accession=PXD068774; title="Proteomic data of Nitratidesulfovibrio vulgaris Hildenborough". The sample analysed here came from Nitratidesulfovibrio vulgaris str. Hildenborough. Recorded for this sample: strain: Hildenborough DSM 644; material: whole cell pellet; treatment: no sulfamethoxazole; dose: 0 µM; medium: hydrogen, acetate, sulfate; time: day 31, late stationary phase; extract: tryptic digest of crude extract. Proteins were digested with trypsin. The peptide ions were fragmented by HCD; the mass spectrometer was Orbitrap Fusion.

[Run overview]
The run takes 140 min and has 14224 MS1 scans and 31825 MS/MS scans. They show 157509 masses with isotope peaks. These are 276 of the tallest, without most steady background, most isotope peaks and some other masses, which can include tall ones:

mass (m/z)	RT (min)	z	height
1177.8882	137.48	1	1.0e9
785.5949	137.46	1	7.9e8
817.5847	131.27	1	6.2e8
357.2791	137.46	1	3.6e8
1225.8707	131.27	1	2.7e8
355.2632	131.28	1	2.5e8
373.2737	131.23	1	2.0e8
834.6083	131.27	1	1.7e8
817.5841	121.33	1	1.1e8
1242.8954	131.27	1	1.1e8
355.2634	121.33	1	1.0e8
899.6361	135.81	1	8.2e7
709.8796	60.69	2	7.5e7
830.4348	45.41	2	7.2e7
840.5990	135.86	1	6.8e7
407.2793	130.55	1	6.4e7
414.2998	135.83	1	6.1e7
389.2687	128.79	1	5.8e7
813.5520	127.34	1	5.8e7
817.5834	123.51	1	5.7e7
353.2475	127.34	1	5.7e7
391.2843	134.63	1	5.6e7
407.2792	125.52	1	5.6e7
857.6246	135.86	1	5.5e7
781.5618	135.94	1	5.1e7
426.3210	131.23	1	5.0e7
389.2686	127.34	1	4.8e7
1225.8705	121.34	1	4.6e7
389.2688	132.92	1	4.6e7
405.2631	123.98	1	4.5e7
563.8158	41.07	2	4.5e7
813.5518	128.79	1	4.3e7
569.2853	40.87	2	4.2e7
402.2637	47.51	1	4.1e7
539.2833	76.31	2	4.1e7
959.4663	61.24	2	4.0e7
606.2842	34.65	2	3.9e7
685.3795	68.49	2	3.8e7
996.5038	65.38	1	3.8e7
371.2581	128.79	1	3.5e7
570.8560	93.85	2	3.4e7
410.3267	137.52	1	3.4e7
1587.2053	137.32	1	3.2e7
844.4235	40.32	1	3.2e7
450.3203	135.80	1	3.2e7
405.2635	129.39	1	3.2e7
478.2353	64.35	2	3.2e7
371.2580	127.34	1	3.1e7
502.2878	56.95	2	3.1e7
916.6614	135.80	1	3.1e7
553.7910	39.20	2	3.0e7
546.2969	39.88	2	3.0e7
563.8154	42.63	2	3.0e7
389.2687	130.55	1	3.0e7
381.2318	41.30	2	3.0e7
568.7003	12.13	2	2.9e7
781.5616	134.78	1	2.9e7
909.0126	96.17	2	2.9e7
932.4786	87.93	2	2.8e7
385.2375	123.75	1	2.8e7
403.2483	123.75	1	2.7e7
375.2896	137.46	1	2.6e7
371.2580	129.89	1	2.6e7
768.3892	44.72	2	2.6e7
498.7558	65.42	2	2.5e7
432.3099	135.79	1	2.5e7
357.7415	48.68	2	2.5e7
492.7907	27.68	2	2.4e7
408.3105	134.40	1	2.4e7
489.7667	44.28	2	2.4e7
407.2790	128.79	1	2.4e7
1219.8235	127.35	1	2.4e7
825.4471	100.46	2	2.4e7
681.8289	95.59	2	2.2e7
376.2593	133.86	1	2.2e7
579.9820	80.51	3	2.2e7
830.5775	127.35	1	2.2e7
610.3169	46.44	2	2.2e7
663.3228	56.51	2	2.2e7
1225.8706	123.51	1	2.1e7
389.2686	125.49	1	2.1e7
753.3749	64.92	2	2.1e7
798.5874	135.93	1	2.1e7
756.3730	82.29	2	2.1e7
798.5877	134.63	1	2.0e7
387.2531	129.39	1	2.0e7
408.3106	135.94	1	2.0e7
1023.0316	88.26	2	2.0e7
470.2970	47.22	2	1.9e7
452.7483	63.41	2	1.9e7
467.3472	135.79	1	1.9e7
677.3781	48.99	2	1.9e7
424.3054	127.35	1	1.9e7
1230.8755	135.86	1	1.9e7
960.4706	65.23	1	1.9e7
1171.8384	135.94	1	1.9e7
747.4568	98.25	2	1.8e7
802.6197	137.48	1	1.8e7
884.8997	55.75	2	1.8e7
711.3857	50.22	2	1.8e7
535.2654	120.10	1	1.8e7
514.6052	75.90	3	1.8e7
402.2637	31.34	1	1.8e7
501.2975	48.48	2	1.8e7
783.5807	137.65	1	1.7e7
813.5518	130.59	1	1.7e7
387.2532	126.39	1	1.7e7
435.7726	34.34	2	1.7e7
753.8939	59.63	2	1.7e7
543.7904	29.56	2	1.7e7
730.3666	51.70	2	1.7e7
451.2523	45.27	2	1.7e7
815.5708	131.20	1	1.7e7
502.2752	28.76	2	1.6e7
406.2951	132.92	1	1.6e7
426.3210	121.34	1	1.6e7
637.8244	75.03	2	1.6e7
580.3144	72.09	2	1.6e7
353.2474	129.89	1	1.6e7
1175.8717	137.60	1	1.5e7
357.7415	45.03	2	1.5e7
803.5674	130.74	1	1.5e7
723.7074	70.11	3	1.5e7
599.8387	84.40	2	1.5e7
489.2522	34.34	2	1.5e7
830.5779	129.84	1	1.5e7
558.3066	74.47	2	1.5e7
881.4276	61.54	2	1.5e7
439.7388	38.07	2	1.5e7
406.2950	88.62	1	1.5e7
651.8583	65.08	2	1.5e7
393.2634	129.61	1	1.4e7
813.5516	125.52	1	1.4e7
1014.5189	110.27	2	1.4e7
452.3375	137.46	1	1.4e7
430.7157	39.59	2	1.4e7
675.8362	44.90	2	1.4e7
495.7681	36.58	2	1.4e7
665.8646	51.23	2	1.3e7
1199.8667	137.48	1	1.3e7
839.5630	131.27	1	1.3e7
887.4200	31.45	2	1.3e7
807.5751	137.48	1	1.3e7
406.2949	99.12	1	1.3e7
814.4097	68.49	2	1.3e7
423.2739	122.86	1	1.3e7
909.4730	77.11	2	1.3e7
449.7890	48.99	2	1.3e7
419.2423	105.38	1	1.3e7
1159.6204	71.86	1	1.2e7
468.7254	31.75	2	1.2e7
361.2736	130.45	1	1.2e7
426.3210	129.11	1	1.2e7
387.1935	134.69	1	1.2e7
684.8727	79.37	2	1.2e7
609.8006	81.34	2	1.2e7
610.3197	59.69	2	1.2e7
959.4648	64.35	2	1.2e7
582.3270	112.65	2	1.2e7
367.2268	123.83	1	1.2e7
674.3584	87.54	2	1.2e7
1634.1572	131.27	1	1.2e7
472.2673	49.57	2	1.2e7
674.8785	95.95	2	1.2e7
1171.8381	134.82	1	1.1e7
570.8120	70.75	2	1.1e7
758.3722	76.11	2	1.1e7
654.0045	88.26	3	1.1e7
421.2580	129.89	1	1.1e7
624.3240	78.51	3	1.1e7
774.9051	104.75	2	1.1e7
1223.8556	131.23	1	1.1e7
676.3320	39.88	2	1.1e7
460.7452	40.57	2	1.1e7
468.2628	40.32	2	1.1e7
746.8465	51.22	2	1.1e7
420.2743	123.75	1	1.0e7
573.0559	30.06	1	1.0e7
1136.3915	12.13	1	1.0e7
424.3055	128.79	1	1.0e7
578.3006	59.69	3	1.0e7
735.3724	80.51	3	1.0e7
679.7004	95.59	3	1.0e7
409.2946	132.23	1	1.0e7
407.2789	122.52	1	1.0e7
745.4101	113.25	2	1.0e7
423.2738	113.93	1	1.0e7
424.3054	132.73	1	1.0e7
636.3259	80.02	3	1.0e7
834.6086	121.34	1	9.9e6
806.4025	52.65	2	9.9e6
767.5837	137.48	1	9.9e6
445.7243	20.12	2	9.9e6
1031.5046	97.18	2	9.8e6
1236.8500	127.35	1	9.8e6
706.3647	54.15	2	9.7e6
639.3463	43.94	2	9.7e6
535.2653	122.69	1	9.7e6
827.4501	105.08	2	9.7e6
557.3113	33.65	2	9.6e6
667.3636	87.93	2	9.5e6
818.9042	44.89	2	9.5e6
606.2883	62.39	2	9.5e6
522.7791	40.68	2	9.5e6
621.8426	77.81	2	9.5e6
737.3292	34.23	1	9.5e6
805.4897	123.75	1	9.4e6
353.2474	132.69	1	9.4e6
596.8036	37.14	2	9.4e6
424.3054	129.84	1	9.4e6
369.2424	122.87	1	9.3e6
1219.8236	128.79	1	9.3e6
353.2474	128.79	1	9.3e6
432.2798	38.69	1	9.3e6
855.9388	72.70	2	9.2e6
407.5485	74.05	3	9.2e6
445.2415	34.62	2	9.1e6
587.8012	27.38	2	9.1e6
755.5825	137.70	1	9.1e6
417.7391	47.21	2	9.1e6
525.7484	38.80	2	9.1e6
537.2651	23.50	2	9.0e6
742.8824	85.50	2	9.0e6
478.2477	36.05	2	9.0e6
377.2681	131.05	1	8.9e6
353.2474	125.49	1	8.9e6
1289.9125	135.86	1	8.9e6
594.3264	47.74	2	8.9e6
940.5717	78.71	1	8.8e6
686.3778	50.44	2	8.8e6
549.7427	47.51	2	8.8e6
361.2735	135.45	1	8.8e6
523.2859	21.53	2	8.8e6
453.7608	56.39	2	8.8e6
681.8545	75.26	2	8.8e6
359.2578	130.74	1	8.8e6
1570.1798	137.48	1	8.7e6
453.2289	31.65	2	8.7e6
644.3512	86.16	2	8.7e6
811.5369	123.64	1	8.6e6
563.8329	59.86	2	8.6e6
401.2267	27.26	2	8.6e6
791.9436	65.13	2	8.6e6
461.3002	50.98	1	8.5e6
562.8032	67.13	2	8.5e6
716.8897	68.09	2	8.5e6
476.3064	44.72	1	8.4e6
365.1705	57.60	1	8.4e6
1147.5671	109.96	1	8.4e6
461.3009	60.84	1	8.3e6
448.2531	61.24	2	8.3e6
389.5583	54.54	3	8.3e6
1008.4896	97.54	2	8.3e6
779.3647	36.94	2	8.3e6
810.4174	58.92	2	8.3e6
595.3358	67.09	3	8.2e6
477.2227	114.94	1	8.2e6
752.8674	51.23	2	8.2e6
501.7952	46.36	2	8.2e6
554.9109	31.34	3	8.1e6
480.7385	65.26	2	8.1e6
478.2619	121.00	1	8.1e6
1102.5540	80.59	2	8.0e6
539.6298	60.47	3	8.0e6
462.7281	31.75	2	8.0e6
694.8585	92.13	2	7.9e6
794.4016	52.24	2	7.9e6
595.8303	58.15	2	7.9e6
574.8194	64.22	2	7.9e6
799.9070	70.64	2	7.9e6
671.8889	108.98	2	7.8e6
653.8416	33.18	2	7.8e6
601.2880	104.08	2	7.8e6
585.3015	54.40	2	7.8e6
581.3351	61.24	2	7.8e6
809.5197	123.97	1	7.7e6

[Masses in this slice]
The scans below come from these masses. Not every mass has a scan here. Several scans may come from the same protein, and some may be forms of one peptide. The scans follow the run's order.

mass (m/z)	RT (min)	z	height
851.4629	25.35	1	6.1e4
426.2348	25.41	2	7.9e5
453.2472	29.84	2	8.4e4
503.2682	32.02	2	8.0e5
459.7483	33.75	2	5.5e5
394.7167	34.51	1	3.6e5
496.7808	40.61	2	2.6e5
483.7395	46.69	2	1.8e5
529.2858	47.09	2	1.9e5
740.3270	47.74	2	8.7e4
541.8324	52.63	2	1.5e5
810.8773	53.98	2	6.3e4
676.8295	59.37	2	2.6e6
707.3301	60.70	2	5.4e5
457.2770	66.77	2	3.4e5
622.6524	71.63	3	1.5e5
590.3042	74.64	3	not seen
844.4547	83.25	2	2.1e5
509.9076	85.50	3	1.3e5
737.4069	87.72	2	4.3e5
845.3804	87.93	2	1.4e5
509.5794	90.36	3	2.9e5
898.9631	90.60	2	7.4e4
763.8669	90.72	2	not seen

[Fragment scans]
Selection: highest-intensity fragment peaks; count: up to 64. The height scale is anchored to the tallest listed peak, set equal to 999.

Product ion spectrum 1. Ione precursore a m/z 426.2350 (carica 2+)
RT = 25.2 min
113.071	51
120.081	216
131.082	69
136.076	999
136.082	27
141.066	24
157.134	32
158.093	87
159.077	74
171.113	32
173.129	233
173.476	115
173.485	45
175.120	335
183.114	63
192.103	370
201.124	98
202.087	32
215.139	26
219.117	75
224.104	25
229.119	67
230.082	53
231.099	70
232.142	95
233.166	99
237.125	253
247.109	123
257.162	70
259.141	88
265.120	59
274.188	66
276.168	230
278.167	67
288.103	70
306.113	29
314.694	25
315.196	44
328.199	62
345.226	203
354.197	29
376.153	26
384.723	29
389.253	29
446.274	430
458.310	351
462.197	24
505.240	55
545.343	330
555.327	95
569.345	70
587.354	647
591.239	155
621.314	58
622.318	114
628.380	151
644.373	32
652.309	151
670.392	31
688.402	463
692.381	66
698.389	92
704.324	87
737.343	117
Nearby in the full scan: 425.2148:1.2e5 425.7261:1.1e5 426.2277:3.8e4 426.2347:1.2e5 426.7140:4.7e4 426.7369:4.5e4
Matched peaks: {"175.120": "y1", "274.188": "y2", "345.226": "y3", "458.310": "y4", "587.354": "y5", "688.402": "y6", "265.120": "b2", "158.093": "y1-NH3", "257.162": "y2-NH3", "328.199": "y3-NH3", "569.345": "y5-H2O", "670.392": "y6-H2O", "247.109": "b2-H2O", "376.153": "b3-H2O", "237.125": "a2", "171.113": "AV internal", "231.099": "TE internal", "136.076": "Y immonium"}
Proposed peptides:
#1 YTELAVR	99%
Likely interfering peptide: GTM(+15.99)VGITR, 2+, precursor 425.73. Ions: b2 159.077, y2 276.168, b3 306.113, y3 389.253, y4 446.274, y5 545.343, y6 692.381

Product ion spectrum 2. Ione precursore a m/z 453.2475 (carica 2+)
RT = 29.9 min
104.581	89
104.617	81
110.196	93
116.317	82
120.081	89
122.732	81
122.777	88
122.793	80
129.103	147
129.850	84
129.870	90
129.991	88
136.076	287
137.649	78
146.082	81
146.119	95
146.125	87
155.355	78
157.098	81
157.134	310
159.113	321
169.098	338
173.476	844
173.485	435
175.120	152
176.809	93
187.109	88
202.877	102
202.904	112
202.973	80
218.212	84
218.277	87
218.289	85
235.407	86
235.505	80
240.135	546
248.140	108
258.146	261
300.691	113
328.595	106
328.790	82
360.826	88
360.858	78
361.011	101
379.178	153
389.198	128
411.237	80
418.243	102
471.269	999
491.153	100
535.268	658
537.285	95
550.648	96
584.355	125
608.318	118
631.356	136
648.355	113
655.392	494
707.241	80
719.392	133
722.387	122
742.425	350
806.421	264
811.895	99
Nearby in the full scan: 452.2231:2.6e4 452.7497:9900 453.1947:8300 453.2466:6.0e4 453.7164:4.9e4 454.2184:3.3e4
Matched peaks: {"175.120": "y1", "379.178": "y3", "535.268": "y5", "648.355": "y6", "719.392": "y7", "806.421": "y8", "187.109": "b2", "258.146": "b3", "471.269": "y5-CH4SO", "584.355": "y6-CH4SO", "655.392": "y7-CH4SO", "742.425": "y8-CH4SO", "169.098": "b2-H2O", "240.135": "b3-H2O", "159.113": "a2"}
Proposed peptides:
#1 VSAIGVGM(+15.99)R	99%

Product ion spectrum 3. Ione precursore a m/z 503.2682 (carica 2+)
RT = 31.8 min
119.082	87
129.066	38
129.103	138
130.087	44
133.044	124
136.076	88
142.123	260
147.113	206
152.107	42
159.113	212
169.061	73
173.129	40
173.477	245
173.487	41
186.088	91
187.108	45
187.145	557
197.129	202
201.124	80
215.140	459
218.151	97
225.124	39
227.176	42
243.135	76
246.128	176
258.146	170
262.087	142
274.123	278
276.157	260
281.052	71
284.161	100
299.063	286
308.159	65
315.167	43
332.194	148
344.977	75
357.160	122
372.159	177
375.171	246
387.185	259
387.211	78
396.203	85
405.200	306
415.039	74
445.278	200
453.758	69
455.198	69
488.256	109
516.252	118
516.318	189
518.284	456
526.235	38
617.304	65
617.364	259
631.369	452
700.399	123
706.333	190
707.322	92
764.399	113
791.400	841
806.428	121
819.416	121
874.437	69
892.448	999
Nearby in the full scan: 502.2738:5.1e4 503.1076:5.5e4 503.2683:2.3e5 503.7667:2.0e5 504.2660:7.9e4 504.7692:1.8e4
Matched peaks: {"147.113": "y1", "276.157": "y2", "405.200": "y3", "518.284": "y4", "631.369": "y5", "791.400": "y6", "396.203": "y6^2+", "892.448": "y7", "215.140": "b2", "375.171": "b3", "488.256": "b4", "129.103": "y1-H2O", "130.087": "y1-NH3", "258.146": "y2-H2O", "387.185": "y3-H2O", "874.437": "y7-H2O", "197.129": "b2-H2O", "357.160": "b3-H2O", "187.145": "a2", "227.176": "LI internal", "246.128": "C(+57.02)L-CO internal", "262.087": "TC(+57.02) internal", "274.123": "C(+57.02)L internal", "516.252": "C(+57.02)LIE internal", "133.044": "C(cam) immonium"}
Proposed peptides:
#1 ITC(+57.02)LIEEK	99%
Likely interfering peptide: ELM(+15.99)TAINAK, 2+, precursor 503.76. Ions: y2 218.151, b2 243.135, y3 332.194, y4 445.278, y5 516.318, y6 617.364, y7 764.399

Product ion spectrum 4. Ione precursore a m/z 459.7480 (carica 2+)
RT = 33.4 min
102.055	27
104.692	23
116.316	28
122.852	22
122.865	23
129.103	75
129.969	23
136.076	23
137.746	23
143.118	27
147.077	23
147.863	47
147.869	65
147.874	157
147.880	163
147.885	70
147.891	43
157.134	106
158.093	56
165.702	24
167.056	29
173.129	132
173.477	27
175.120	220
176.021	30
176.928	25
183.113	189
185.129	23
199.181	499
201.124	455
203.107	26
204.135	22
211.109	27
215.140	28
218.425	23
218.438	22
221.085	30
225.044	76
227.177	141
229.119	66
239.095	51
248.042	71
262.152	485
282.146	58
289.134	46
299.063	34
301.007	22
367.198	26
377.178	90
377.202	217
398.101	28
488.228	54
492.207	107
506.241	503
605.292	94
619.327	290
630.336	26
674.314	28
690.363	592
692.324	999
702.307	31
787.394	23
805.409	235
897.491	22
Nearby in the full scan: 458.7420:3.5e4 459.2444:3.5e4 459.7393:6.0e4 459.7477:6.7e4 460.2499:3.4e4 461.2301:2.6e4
Matched peaks: {"175.120": "y1", "262.152": "y2", "377.178": "y3", "492.207": "y4", "605.292": "y5", "692.324": "y6", "805.409": "y7", "227.177": "b2", "158.093": "y1-NH3", "674.314": "y6-H2O", "787.394": "y7-H2O", "199.181": "a2", "173.129": "LS-CO internal", "183.113": "LS-H2O internal", "201.124": "LS internal", "229.119": "ID internal"}
Proposed peptides:
#1 ILSIDDSR	99%

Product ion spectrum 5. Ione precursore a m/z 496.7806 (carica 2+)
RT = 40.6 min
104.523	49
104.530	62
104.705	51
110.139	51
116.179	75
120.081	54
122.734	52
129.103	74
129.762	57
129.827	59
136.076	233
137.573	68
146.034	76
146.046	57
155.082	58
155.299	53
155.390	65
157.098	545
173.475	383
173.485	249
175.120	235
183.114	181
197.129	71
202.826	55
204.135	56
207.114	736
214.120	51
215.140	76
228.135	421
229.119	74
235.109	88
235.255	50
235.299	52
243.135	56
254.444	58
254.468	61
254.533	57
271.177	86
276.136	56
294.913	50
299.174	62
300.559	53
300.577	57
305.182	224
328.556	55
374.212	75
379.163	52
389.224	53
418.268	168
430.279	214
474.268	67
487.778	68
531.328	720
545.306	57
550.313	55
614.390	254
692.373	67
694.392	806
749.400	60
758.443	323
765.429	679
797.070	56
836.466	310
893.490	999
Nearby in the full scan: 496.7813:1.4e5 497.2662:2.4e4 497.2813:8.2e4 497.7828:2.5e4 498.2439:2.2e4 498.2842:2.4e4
Matched peaks: {"175.120": "y1", "430.279": "y4", "531.328": "y5", "694.392": "y6", "765.429": "y7", "836.466": "y8", "893.490": "y9", "157.098": "b2", "228.135": "b3", "299.174": "b4", "374.212": "y7-H2O^2+", "129.103": "a2", "271.177": "a4", "487.778": "prec-H2O^2+", "207.114": "AY-CO internal", "235.109": "AY internal", "136.076": "Y immonium"}
Proposed peptides:
#1 VGAAYTALAR	99%

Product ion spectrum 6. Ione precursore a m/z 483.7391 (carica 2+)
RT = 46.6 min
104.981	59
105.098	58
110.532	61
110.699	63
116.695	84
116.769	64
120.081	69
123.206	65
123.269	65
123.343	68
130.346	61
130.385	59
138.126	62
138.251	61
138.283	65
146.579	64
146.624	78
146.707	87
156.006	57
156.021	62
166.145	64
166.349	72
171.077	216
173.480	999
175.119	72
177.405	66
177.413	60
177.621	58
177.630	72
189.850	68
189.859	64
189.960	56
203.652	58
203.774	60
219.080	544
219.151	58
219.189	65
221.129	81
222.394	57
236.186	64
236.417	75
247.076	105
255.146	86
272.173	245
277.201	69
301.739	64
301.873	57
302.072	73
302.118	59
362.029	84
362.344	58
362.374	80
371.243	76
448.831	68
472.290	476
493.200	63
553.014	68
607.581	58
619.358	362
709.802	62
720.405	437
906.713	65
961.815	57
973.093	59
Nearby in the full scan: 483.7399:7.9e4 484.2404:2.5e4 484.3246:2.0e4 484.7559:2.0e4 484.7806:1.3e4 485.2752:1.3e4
Matched peaks: {"175.119": "y1", "272.173": "y2", "371.243": "y3", "472.290": "y4", "619.358": "y5", "720.405": "y6", "247.076": "b2", "255.146": "y2-NH3", "219.080": "a2", "120.081": "F immonium"}
Proposed peptides:
#1 DMTFTVPR	99%

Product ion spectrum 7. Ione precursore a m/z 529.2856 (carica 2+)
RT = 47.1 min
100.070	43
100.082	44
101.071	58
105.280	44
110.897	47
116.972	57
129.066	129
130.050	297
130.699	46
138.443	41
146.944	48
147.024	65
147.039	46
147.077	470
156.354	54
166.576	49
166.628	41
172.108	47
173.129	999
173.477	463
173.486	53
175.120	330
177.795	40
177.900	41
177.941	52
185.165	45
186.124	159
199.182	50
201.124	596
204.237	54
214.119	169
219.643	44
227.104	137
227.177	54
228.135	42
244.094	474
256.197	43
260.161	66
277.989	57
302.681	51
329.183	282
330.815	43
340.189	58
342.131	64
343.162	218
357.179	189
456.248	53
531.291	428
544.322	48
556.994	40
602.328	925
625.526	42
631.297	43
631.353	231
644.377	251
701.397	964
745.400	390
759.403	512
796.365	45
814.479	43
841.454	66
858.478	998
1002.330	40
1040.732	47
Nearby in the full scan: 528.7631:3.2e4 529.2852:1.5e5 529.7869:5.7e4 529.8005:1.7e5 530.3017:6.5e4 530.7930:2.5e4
Matched peaks: {"175.120": "y1", "531.291": "y5", "602.328": "y6", "701.397": "y7", "814.479": "y8", "129.066": "b2", "244.094": "b3", "357.179": "b4", "456.248": "b5", "101.071": "a2", "329.183": "a4", "228.135": "VAG internal"}
Proposed peptides:
#1 GADIVAGALDR	99%
Likely interfering peptide: SILNSNAALR, 2+, precursor 529.80. Ions: b2 201.124, y5 544.322, y6 631.353, y7 745.400, y8 858.478

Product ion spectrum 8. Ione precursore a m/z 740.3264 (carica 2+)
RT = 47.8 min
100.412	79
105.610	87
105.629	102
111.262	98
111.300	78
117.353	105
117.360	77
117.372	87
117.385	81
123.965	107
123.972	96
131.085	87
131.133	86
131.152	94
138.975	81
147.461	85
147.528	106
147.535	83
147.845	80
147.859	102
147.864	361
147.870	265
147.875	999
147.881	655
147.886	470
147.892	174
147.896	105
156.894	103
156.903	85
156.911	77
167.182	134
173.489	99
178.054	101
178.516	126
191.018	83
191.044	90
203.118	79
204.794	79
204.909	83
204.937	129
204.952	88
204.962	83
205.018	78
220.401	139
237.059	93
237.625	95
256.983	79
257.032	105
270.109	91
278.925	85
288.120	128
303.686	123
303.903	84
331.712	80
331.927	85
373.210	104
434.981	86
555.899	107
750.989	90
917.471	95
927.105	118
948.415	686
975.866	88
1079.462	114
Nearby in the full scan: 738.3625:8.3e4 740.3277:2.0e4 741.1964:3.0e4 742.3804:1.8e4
Matched peaks: {"948.415": "y8", "1079.462": "y9", "288.120": "b3", "270.109": "b3-H2O"}
Proposed peptides:
#1 ATDIMPDMDESVR	90%

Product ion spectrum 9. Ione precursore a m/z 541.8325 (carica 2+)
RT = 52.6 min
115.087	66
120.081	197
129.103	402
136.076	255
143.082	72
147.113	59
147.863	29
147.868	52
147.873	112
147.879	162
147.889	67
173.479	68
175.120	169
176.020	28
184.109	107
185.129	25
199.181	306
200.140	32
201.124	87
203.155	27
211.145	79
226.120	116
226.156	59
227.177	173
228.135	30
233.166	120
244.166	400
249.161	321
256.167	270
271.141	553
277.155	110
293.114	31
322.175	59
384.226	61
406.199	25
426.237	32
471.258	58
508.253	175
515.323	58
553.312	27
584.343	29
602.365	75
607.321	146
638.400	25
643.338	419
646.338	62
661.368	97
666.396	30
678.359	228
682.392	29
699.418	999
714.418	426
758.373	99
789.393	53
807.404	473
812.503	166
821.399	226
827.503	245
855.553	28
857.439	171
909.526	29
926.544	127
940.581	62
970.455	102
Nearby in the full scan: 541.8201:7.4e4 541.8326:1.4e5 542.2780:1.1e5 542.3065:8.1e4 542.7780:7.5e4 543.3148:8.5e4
Matched peaks: {"147.113": "y1", "244.166": "y2", "515.323": "y5", "714.418": "y7", "827.503": "y8", "940.581": "y9", "143.082": "b2", "256.167": "b3", "129.103": "y1-H2O", "226.156": "y2-H2O", "249.161": "y5-H2O^2+", "115.087": "a2"}
Proposed peptides:
#1 AALLAQTGIPK	99%

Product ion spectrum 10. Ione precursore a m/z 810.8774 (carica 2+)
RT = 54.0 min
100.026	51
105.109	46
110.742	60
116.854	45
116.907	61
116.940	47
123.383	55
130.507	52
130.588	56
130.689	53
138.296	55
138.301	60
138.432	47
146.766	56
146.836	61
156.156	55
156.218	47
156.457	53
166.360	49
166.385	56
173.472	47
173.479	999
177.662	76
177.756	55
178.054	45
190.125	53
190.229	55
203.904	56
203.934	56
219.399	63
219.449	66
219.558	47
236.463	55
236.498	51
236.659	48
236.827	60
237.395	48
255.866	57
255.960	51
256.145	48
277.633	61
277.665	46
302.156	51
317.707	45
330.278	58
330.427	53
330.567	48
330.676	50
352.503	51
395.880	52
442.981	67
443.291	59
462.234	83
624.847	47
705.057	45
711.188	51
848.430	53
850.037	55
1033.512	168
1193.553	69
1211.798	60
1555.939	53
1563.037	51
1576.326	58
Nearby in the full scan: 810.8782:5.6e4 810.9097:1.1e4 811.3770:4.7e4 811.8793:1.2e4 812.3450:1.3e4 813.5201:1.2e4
Matched peaks: {"462.234": "y4", "848.430": "y7", "1033.512": "y9", "1193.553": "y10"}
Proposed peptides:
#1 EQGLC(+57.02)GQC(+57.02)LITGER	90%

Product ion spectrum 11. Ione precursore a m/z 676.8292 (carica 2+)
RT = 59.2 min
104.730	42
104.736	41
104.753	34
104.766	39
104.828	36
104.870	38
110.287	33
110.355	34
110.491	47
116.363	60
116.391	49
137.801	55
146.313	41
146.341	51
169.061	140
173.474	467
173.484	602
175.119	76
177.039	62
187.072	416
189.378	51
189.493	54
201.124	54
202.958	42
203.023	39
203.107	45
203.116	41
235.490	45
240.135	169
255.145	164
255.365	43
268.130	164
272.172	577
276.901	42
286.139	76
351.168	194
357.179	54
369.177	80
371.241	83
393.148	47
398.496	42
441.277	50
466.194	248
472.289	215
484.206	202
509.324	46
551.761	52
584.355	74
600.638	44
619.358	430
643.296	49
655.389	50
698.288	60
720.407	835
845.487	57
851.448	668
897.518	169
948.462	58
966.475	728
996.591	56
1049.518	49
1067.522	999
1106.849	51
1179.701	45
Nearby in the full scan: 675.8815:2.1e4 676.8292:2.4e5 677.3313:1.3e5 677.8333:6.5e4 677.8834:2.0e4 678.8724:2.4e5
Compared with scan 6, this peptide measures about 386.18 Da heavier. Shared peaks include that scan's y1, y2, y3, y4, y5 and y6.
Matched peaks: {"175.119": "y1", "272.172": "y2", "371.241": "y3", "472.289": "y4", "619.358": "y5", "720.407": "y6", "851.448": "y7", "966.475": "y8", "1067.522": "y9", "187.072": "b2", "286.139": "b3", "255.145": "y2-NH3", "948.462": "y8-H2O", "1049.518": "y9-H2O", "169.061": "b2-H2O", "268.130": "b3-H2O", "369.177": "b4-H2O", "484.206": "b5-H2O", "201.124": "VT internal"}
Proposed peptides:
#1 EGVTDMTFTVPR	99%

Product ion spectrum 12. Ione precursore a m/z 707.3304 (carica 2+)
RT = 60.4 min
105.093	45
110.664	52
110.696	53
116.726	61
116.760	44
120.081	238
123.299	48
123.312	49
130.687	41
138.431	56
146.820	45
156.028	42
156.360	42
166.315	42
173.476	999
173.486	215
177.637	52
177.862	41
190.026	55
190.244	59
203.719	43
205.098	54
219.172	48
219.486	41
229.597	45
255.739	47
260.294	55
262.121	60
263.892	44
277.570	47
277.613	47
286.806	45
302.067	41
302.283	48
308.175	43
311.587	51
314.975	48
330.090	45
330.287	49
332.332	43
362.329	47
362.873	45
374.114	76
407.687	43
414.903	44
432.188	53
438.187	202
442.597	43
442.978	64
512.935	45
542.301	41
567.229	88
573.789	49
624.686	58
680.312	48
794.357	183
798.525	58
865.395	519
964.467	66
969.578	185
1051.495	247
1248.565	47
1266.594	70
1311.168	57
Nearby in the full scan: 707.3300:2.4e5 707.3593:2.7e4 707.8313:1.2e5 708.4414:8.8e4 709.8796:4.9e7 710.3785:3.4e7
Matched peaks: {"438.187": "y3", "567.229": "y4", "680.312": "y5", "794.357": "y6", "865.395": "y7", "964.467": "y8", "1051.495": "y9", "1266.594": "y12", "205.098": "b2", "262.121": "b3", "1248.565": "y12-H2O", "432.188": "b5-H2O", "120.081": "F immonium"}
Proposed peptides:
#1 FGGTSVANLEC(+57.02)MK	99%

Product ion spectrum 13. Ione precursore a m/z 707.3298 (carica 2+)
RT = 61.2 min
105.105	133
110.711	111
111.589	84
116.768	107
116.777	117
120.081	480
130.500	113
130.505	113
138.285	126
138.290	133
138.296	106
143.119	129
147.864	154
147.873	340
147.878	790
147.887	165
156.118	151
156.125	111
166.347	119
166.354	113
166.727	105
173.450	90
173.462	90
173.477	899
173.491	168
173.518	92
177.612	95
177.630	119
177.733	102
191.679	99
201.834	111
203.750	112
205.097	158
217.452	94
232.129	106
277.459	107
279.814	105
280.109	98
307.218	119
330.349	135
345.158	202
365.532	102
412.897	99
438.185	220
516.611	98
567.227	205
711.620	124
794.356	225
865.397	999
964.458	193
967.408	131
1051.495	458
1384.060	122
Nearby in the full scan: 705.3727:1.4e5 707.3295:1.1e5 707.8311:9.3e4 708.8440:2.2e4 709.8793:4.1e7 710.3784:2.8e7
Same precursor as scan 12. Shared peaks include scan 12's b2, y3, y4, y6, y7, y8 and y9.
Matched peaks: {"438.185": "y3", "567.227": "y4", "794.356": "y6", "865.397": "y7", "964.458": "y8", "1051.495": "y9", "205.097": "b2", "345.158": "b4-H2O", "120.081": "F immonium"}
Proposed peptides:
#1 FGGTSVANLEC(+57.02)MK	99%

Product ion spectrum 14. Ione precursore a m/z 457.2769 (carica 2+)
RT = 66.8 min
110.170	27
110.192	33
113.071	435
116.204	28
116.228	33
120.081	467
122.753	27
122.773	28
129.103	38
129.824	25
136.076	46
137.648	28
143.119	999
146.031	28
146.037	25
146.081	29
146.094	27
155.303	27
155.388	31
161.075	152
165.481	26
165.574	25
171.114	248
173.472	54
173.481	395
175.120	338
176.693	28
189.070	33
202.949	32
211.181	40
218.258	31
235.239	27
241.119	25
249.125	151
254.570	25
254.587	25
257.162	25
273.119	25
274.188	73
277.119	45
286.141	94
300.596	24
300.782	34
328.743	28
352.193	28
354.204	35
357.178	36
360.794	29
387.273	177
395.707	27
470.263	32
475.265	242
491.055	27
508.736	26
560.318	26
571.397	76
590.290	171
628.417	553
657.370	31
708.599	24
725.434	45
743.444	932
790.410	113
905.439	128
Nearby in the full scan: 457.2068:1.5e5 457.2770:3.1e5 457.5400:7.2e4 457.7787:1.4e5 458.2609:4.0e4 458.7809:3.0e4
Matched peaks: {"175.120": "y1", "274.188": "y2", "387.273": "y3", "571.397": "y5", "628.417": "y6", "743.444": "y7", "171.114": "b2", "286.141": "b3", "257.162": "y2-NH3", "725.434": "y7-H2O", "143.119": "a2", "357.178": "DGLA internal"}
Proposed peptides:
#1 GLDGLALVR	99%

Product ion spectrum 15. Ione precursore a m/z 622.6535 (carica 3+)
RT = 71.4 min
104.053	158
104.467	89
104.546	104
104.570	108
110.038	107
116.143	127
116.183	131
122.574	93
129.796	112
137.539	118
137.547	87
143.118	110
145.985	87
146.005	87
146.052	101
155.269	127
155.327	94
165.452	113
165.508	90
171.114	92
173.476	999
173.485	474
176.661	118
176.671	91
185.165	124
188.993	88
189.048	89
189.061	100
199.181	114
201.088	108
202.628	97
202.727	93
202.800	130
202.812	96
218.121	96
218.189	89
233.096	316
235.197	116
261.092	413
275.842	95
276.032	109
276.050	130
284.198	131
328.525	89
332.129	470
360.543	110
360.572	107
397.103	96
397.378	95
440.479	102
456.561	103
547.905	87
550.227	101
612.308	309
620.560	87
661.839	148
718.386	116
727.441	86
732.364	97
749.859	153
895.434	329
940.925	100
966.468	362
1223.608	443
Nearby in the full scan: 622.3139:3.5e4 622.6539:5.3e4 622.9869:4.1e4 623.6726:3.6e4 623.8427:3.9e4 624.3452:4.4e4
Matched peaks: {"732.364": "y6", "895.434": "y7", "966.468": "y8", "1223.608": "y11", "612.308": "y11^2+", "661.839": "y12^2+", "718.386": "y13^2+", "261.092": "b2", "332.129": "b3", "233.096": "a2", "284.198": "AVL internal", "104.053": "M immonium"}
Proposed peptides:
#1 MEAVLVSGIAYDKDQAR	99%

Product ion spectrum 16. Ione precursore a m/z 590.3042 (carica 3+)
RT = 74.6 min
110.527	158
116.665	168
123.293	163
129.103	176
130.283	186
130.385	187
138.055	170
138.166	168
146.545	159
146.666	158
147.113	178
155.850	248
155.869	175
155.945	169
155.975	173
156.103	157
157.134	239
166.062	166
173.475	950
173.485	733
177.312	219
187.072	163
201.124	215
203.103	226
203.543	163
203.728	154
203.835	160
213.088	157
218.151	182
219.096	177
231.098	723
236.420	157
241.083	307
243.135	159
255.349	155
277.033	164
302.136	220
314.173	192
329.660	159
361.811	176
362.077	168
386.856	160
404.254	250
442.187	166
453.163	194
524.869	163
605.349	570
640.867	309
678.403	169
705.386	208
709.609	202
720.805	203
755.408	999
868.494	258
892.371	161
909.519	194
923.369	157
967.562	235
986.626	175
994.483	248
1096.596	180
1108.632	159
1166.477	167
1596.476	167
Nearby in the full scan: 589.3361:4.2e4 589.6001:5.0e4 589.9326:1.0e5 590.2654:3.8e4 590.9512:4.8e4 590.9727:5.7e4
Matched peaks: {"147.113": "y1", "218.151": "y2", "404.254": "y4", "755.408": "y7", "868.494": "y8", "967.562": "y9", "1096.596": "y10", "605.349": "y11^2+", "640.867": "y12^2+", "705.386": "y13^2+", "129.103": "y1-H2O", "201.124": "y2-NH3", "241.083": "b2-H2O", "231.098": "a2", "302.136": "TEA internal", "314.173": "EAL internal"}
Proposed peptides:
#1 EETEALEVLHDVSVAK	99%

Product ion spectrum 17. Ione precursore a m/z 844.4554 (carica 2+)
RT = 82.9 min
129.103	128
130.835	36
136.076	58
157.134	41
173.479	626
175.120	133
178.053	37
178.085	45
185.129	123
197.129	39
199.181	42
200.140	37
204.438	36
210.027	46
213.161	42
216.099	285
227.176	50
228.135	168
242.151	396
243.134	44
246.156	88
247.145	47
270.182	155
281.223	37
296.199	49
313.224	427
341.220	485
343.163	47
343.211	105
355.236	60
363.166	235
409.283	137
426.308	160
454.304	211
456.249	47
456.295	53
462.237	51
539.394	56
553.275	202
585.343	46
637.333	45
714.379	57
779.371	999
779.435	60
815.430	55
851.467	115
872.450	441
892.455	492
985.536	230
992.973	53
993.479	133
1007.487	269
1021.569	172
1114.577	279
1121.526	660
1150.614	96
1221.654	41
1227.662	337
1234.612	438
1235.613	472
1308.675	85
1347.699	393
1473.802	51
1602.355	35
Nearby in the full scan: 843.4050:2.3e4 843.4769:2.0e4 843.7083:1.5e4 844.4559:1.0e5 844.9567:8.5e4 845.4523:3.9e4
Matched peaks: {"175.120": "y1", "553.275": "y4", "779.371": "y6", "892.455": "y7", "1007.487": "y8", "1121.526": "y9", "1234.612": "y10", "1347.699": "y11", "185.129": "b2", "242.151": "b3", "341.220": "b4", "454.304": "b5", "779.435": "b8-NH3", "157.134": "a2", "313.224": "a4", "426.308": "a5", "199.181": "LL-CO internal", "200.140": "LN-CO internal", "213.161": "VL internal", "227.176": "LL internal", "228.135": "LN internal", "270.182": "GVL internal", "343.163": "LND internal", "456.249": "LLND internal", "136.076": "Y immonium", "1235.613": "y10 isotope"}
Proposed peptides:
#1 LAGVLLNDLPESYQR	99%

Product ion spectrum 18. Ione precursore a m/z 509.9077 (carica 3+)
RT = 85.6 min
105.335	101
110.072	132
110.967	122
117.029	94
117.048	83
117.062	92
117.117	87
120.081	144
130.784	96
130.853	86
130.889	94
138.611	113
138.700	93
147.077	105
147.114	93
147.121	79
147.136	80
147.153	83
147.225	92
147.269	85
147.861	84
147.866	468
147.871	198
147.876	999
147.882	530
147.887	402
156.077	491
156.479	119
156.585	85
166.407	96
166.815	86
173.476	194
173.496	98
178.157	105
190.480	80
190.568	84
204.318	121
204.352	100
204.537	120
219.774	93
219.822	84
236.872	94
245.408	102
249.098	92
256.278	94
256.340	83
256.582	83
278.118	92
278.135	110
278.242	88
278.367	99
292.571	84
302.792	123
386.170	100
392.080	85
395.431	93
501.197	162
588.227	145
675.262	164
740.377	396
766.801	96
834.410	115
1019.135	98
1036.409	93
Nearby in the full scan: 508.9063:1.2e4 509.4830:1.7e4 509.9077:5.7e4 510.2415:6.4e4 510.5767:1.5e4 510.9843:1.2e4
Matched peaks: {"156.077": "y1", "386.170": "y3", "501.197": "y4", "588.227": "y5", "675.262": "y6", "740.377": "b7", "110.072": "H immonium", "120.081": "F immonium"}
Proposed peptides:
#1 VLHDAFGLSSN(+0.98)TEH	90%

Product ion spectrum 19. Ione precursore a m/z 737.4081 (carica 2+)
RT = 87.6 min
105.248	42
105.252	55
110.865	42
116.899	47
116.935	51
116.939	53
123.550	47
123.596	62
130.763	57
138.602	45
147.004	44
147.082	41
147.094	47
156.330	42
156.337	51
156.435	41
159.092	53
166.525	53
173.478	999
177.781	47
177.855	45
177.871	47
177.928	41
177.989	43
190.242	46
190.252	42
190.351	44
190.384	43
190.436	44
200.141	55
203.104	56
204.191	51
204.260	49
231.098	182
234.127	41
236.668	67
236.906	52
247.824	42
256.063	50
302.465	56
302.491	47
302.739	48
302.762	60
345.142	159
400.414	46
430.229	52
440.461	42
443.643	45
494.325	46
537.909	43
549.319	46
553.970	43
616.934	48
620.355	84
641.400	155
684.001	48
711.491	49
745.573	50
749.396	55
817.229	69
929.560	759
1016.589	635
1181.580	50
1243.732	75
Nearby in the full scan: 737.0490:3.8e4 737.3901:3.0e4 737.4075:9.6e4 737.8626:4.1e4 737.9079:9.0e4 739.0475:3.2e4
Matched peaks: {"549.319": "y5", "620.355": "y6", "929.560": "y9", "1016.589": "y10", "1243.732": "y12", "231.098": "b2", "345.142": "b3", "203.104": "a2"}
Proposed peptides:
#1 TENISPVLAGGLFR	90%

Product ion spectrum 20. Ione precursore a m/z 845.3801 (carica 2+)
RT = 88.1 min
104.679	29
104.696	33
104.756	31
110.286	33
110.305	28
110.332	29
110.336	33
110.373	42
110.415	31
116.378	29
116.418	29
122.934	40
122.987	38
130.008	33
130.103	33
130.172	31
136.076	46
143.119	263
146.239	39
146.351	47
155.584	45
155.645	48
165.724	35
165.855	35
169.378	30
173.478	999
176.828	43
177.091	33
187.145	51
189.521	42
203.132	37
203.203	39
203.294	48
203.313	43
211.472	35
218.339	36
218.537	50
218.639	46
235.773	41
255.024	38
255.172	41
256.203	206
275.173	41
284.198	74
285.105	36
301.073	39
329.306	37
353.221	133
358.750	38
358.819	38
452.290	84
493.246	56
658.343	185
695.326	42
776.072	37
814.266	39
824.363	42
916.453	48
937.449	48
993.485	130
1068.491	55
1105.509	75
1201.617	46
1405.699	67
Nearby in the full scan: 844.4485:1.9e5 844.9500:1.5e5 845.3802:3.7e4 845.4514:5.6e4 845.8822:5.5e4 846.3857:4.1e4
Matched peaks: {"275.173": "y3", "493.246": "y5", "695.326": "y7", "824.363": "y8", "937.449": "y9", "1068.491": "y10", "187.145": "a2", "136.076": "Y immonium"}
Proposed peptides:
#1 ITYDEMLEMASMGAK	90%

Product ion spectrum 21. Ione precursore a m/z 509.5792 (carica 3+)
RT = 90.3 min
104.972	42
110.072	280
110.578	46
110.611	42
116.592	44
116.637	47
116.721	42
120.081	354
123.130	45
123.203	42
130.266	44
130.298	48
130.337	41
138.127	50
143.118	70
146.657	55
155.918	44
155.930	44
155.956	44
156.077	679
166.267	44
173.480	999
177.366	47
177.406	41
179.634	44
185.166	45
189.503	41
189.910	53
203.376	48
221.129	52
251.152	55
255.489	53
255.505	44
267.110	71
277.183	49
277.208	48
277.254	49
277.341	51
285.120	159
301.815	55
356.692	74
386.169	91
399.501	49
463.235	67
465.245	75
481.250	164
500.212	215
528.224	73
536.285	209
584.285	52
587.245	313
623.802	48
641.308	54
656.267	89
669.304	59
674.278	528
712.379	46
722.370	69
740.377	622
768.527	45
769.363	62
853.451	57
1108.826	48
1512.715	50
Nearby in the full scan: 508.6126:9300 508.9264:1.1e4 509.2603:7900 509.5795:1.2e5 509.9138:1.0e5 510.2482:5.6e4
Compared with scan 18, the neutral mass is about 0.99 Da lighter. The peaks in common include that scan's b7, y1 and y3. Shifted by that mass: that scan's y4 to 500.212, y5 to 587.245, y6 to 674.278.
Matched peaks: {"156.077": "y1", "285.120": "y2", "386.169": "y3", "500.212": "y4", "587.245": "y5", "674.278": "y6", "465.245": "b4", "536.285": "b5", "740.377": "b7", "267.110": "y2-H2O", "656.267": "y6-H2O", "722.370": "b7-H2O", "185.166": "a2", "712.379": "a7", "251.152": "LH internal", "110.072": "H immonium", "120.081": "F immonium"}
Proposed peptides:
#1 VLHDAFGLSSNTEH	99%

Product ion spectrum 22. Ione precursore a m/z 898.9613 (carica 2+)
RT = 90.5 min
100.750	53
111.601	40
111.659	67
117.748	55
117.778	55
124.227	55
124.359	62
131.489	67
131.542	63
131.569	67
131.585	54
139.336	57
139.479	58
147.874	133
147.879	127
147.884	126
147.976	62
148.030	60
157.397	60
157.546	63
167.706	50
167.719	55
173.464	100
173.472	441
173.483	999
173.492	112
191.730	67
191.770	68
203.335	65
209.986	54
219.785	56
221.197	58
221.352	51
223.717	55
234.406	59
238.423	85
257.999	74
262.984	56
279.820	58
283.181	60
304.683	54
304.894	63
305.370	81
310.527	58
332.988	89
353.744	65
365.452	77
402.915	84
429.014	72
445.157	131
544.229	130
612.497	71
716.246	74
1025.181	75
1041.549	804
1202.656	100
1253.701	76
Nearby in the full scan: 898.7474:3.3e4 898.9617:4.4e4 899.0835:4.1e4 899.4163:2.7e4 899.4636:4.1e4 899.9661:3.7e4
Matched peaks: {"1041.549": "y9", "1253.701": "y11", "445.157": "b4", "544.229": "b5"}
Proposed peptides:
#1 DAEEVLVPYLAEHGVR	60%

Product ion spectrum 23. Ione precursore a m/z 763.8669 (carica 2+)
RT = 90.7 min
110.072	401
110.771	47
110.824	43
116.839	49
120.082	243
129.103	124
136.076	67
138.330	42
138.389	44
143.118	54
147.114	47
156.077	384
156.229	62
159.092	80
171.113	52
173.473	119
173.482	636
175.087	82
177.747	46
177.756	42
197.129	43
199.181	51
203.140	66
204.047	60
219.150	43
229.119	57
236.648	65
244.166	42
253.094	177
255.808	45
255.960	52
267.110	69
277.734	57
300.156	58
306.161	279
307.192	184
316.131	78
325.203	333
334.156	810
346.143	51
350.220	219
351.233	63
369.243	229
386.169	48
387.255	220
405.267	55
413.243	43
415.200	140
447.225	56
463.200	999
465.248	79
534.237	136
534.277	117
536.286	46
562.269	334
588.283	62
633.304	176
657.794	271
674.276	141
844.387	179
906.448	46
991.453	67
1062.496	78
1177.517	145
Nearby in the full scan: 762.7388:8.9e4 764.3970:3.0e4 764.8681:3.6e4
Same neutral mass as scan 21, in a different charge state and at about the same time. The peaks in common include that scan's b4, b5, y1, y3 and y6.
Matched peaks: {"156.077": "y1", "386.169": "y3", "674.276": "y6", "844.387": "y8", "991.453": "y9", "1062.496": "y10", "1177.517": "y11", "657.794": "y12^2+", "350.220": "b3", "465.248": "b4", "536.286": "b5", "267.110": "y2-H2O", "110.072": "H immonium", "120.082": "F immonium"}
Proposed peptides:
#1 VLHDAFGLSSNTEH	99%

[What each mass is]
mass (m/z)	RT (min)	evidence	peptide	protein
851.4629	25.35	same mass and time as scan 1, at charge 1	YTELAVR	Aspartokinase (Q72AS8)
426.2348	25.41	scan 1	YTELAVR	Aspartokinase (Q72AS8)
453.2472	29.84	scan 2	VSAIGVGM(+15.99)R	Aspartokinase (Q72AS8)
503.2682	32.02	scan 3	ITC(+57.02)LIEEK	Aspartokinase (Q72AS8)
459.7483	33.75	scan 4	ILSIDDSR	Aspartokinase (Q72AS8)
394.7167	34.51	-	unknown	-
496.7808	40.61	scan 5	VGAAYTALAR	DRTGG domain-containing protein (Q726S5)
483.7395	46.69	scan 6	DMTFTVPR	Aspartokinase (Q72AS8)
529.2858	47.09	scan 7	GADIVAGALDR	DRTGG domain-containing protein (Q726S5)
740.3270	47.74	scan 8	ATDIMPDMDESVR	CRISPR-associated protein, CT1133 family (Q72WF8)
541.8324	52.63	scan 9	AALLAQTGIPK	DRTGG domain-containing protein (Q726S5)
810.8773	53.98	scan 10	EQGLC(+57.02)GQC(+57.02)LITGER	CRISPR-associated protein, CT1133 family (Q72WF8)
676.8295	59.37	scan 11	EGVTDMTFTVPR	Aspartokinase (Q72AS8)
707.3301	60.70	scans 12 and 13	FGGTSVANLEC(+57.02)MK	Aspartokinase (Q72AS8)
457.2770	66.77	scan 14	GLDGLALVR	DRTGG domain-containing protein (Q726S5)
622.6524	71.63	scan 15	MEAVLVSGIAYDKDQAR	Aspartokinase (Q72AS8)
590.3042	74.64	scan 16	EETEALEVLHDVSVAK	Aspartokinase (Q72AS8)
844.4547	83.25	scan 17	LAGVLLNDLPESYQR	DRTGG domain-containing protein (Q726S5)
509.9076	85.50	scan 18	VLHDAFGLSSN(+0.98)TEH	Aspartokinase (Q72AS8)
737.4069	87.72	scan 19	TENISPVLAGGLFR	CRISPR-associated protein, CT1133 family (Q72WF8)
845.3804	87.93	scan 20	ITYDEMLEMASMGAK	Aspartokinase (Q72AS8)
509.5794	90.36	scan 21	VLHDAFGLSSNTEH	Aspartokinase (Q72AS8)
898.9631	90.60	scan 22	DAEEVLVPYLAEHGVR (uncertain)	DRTGG domain-containing protein (Q726S5), if the peptide is right
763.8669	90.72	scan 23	VLHDAFGLSSNTEH	Aspartokinase (Q72AS8)

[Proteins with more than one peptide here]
- Scans 1, 2, 3, 4, 6, 11, 12, 13, 15, 16, 18, 20, 21 and 23: 11 peptides of Aspartokinase (DVU_1913, Q72AS8). These scans cover residues 8-20, 113-120, 195-209, 247-263, 300-311, 326-350 and 380-408 of its 408 residues.
- Scans 5, 7, 9, 14 and 17: 5 peptides of DRTGG domain-containing protein (DVU_3031, Q726S5). These scans cover residues 94-103, 124-132, 169-183 and 338-359 of its 363 residues. Scan 22 may belong here too.
- Scans 8, 10 and 19: 3 peptides of CRISPR-associated protein, CT1133 family (DVUA0131, Q72WF8). These scans cover residues 177-190, 339-351 and 416-429 of its 612 residues.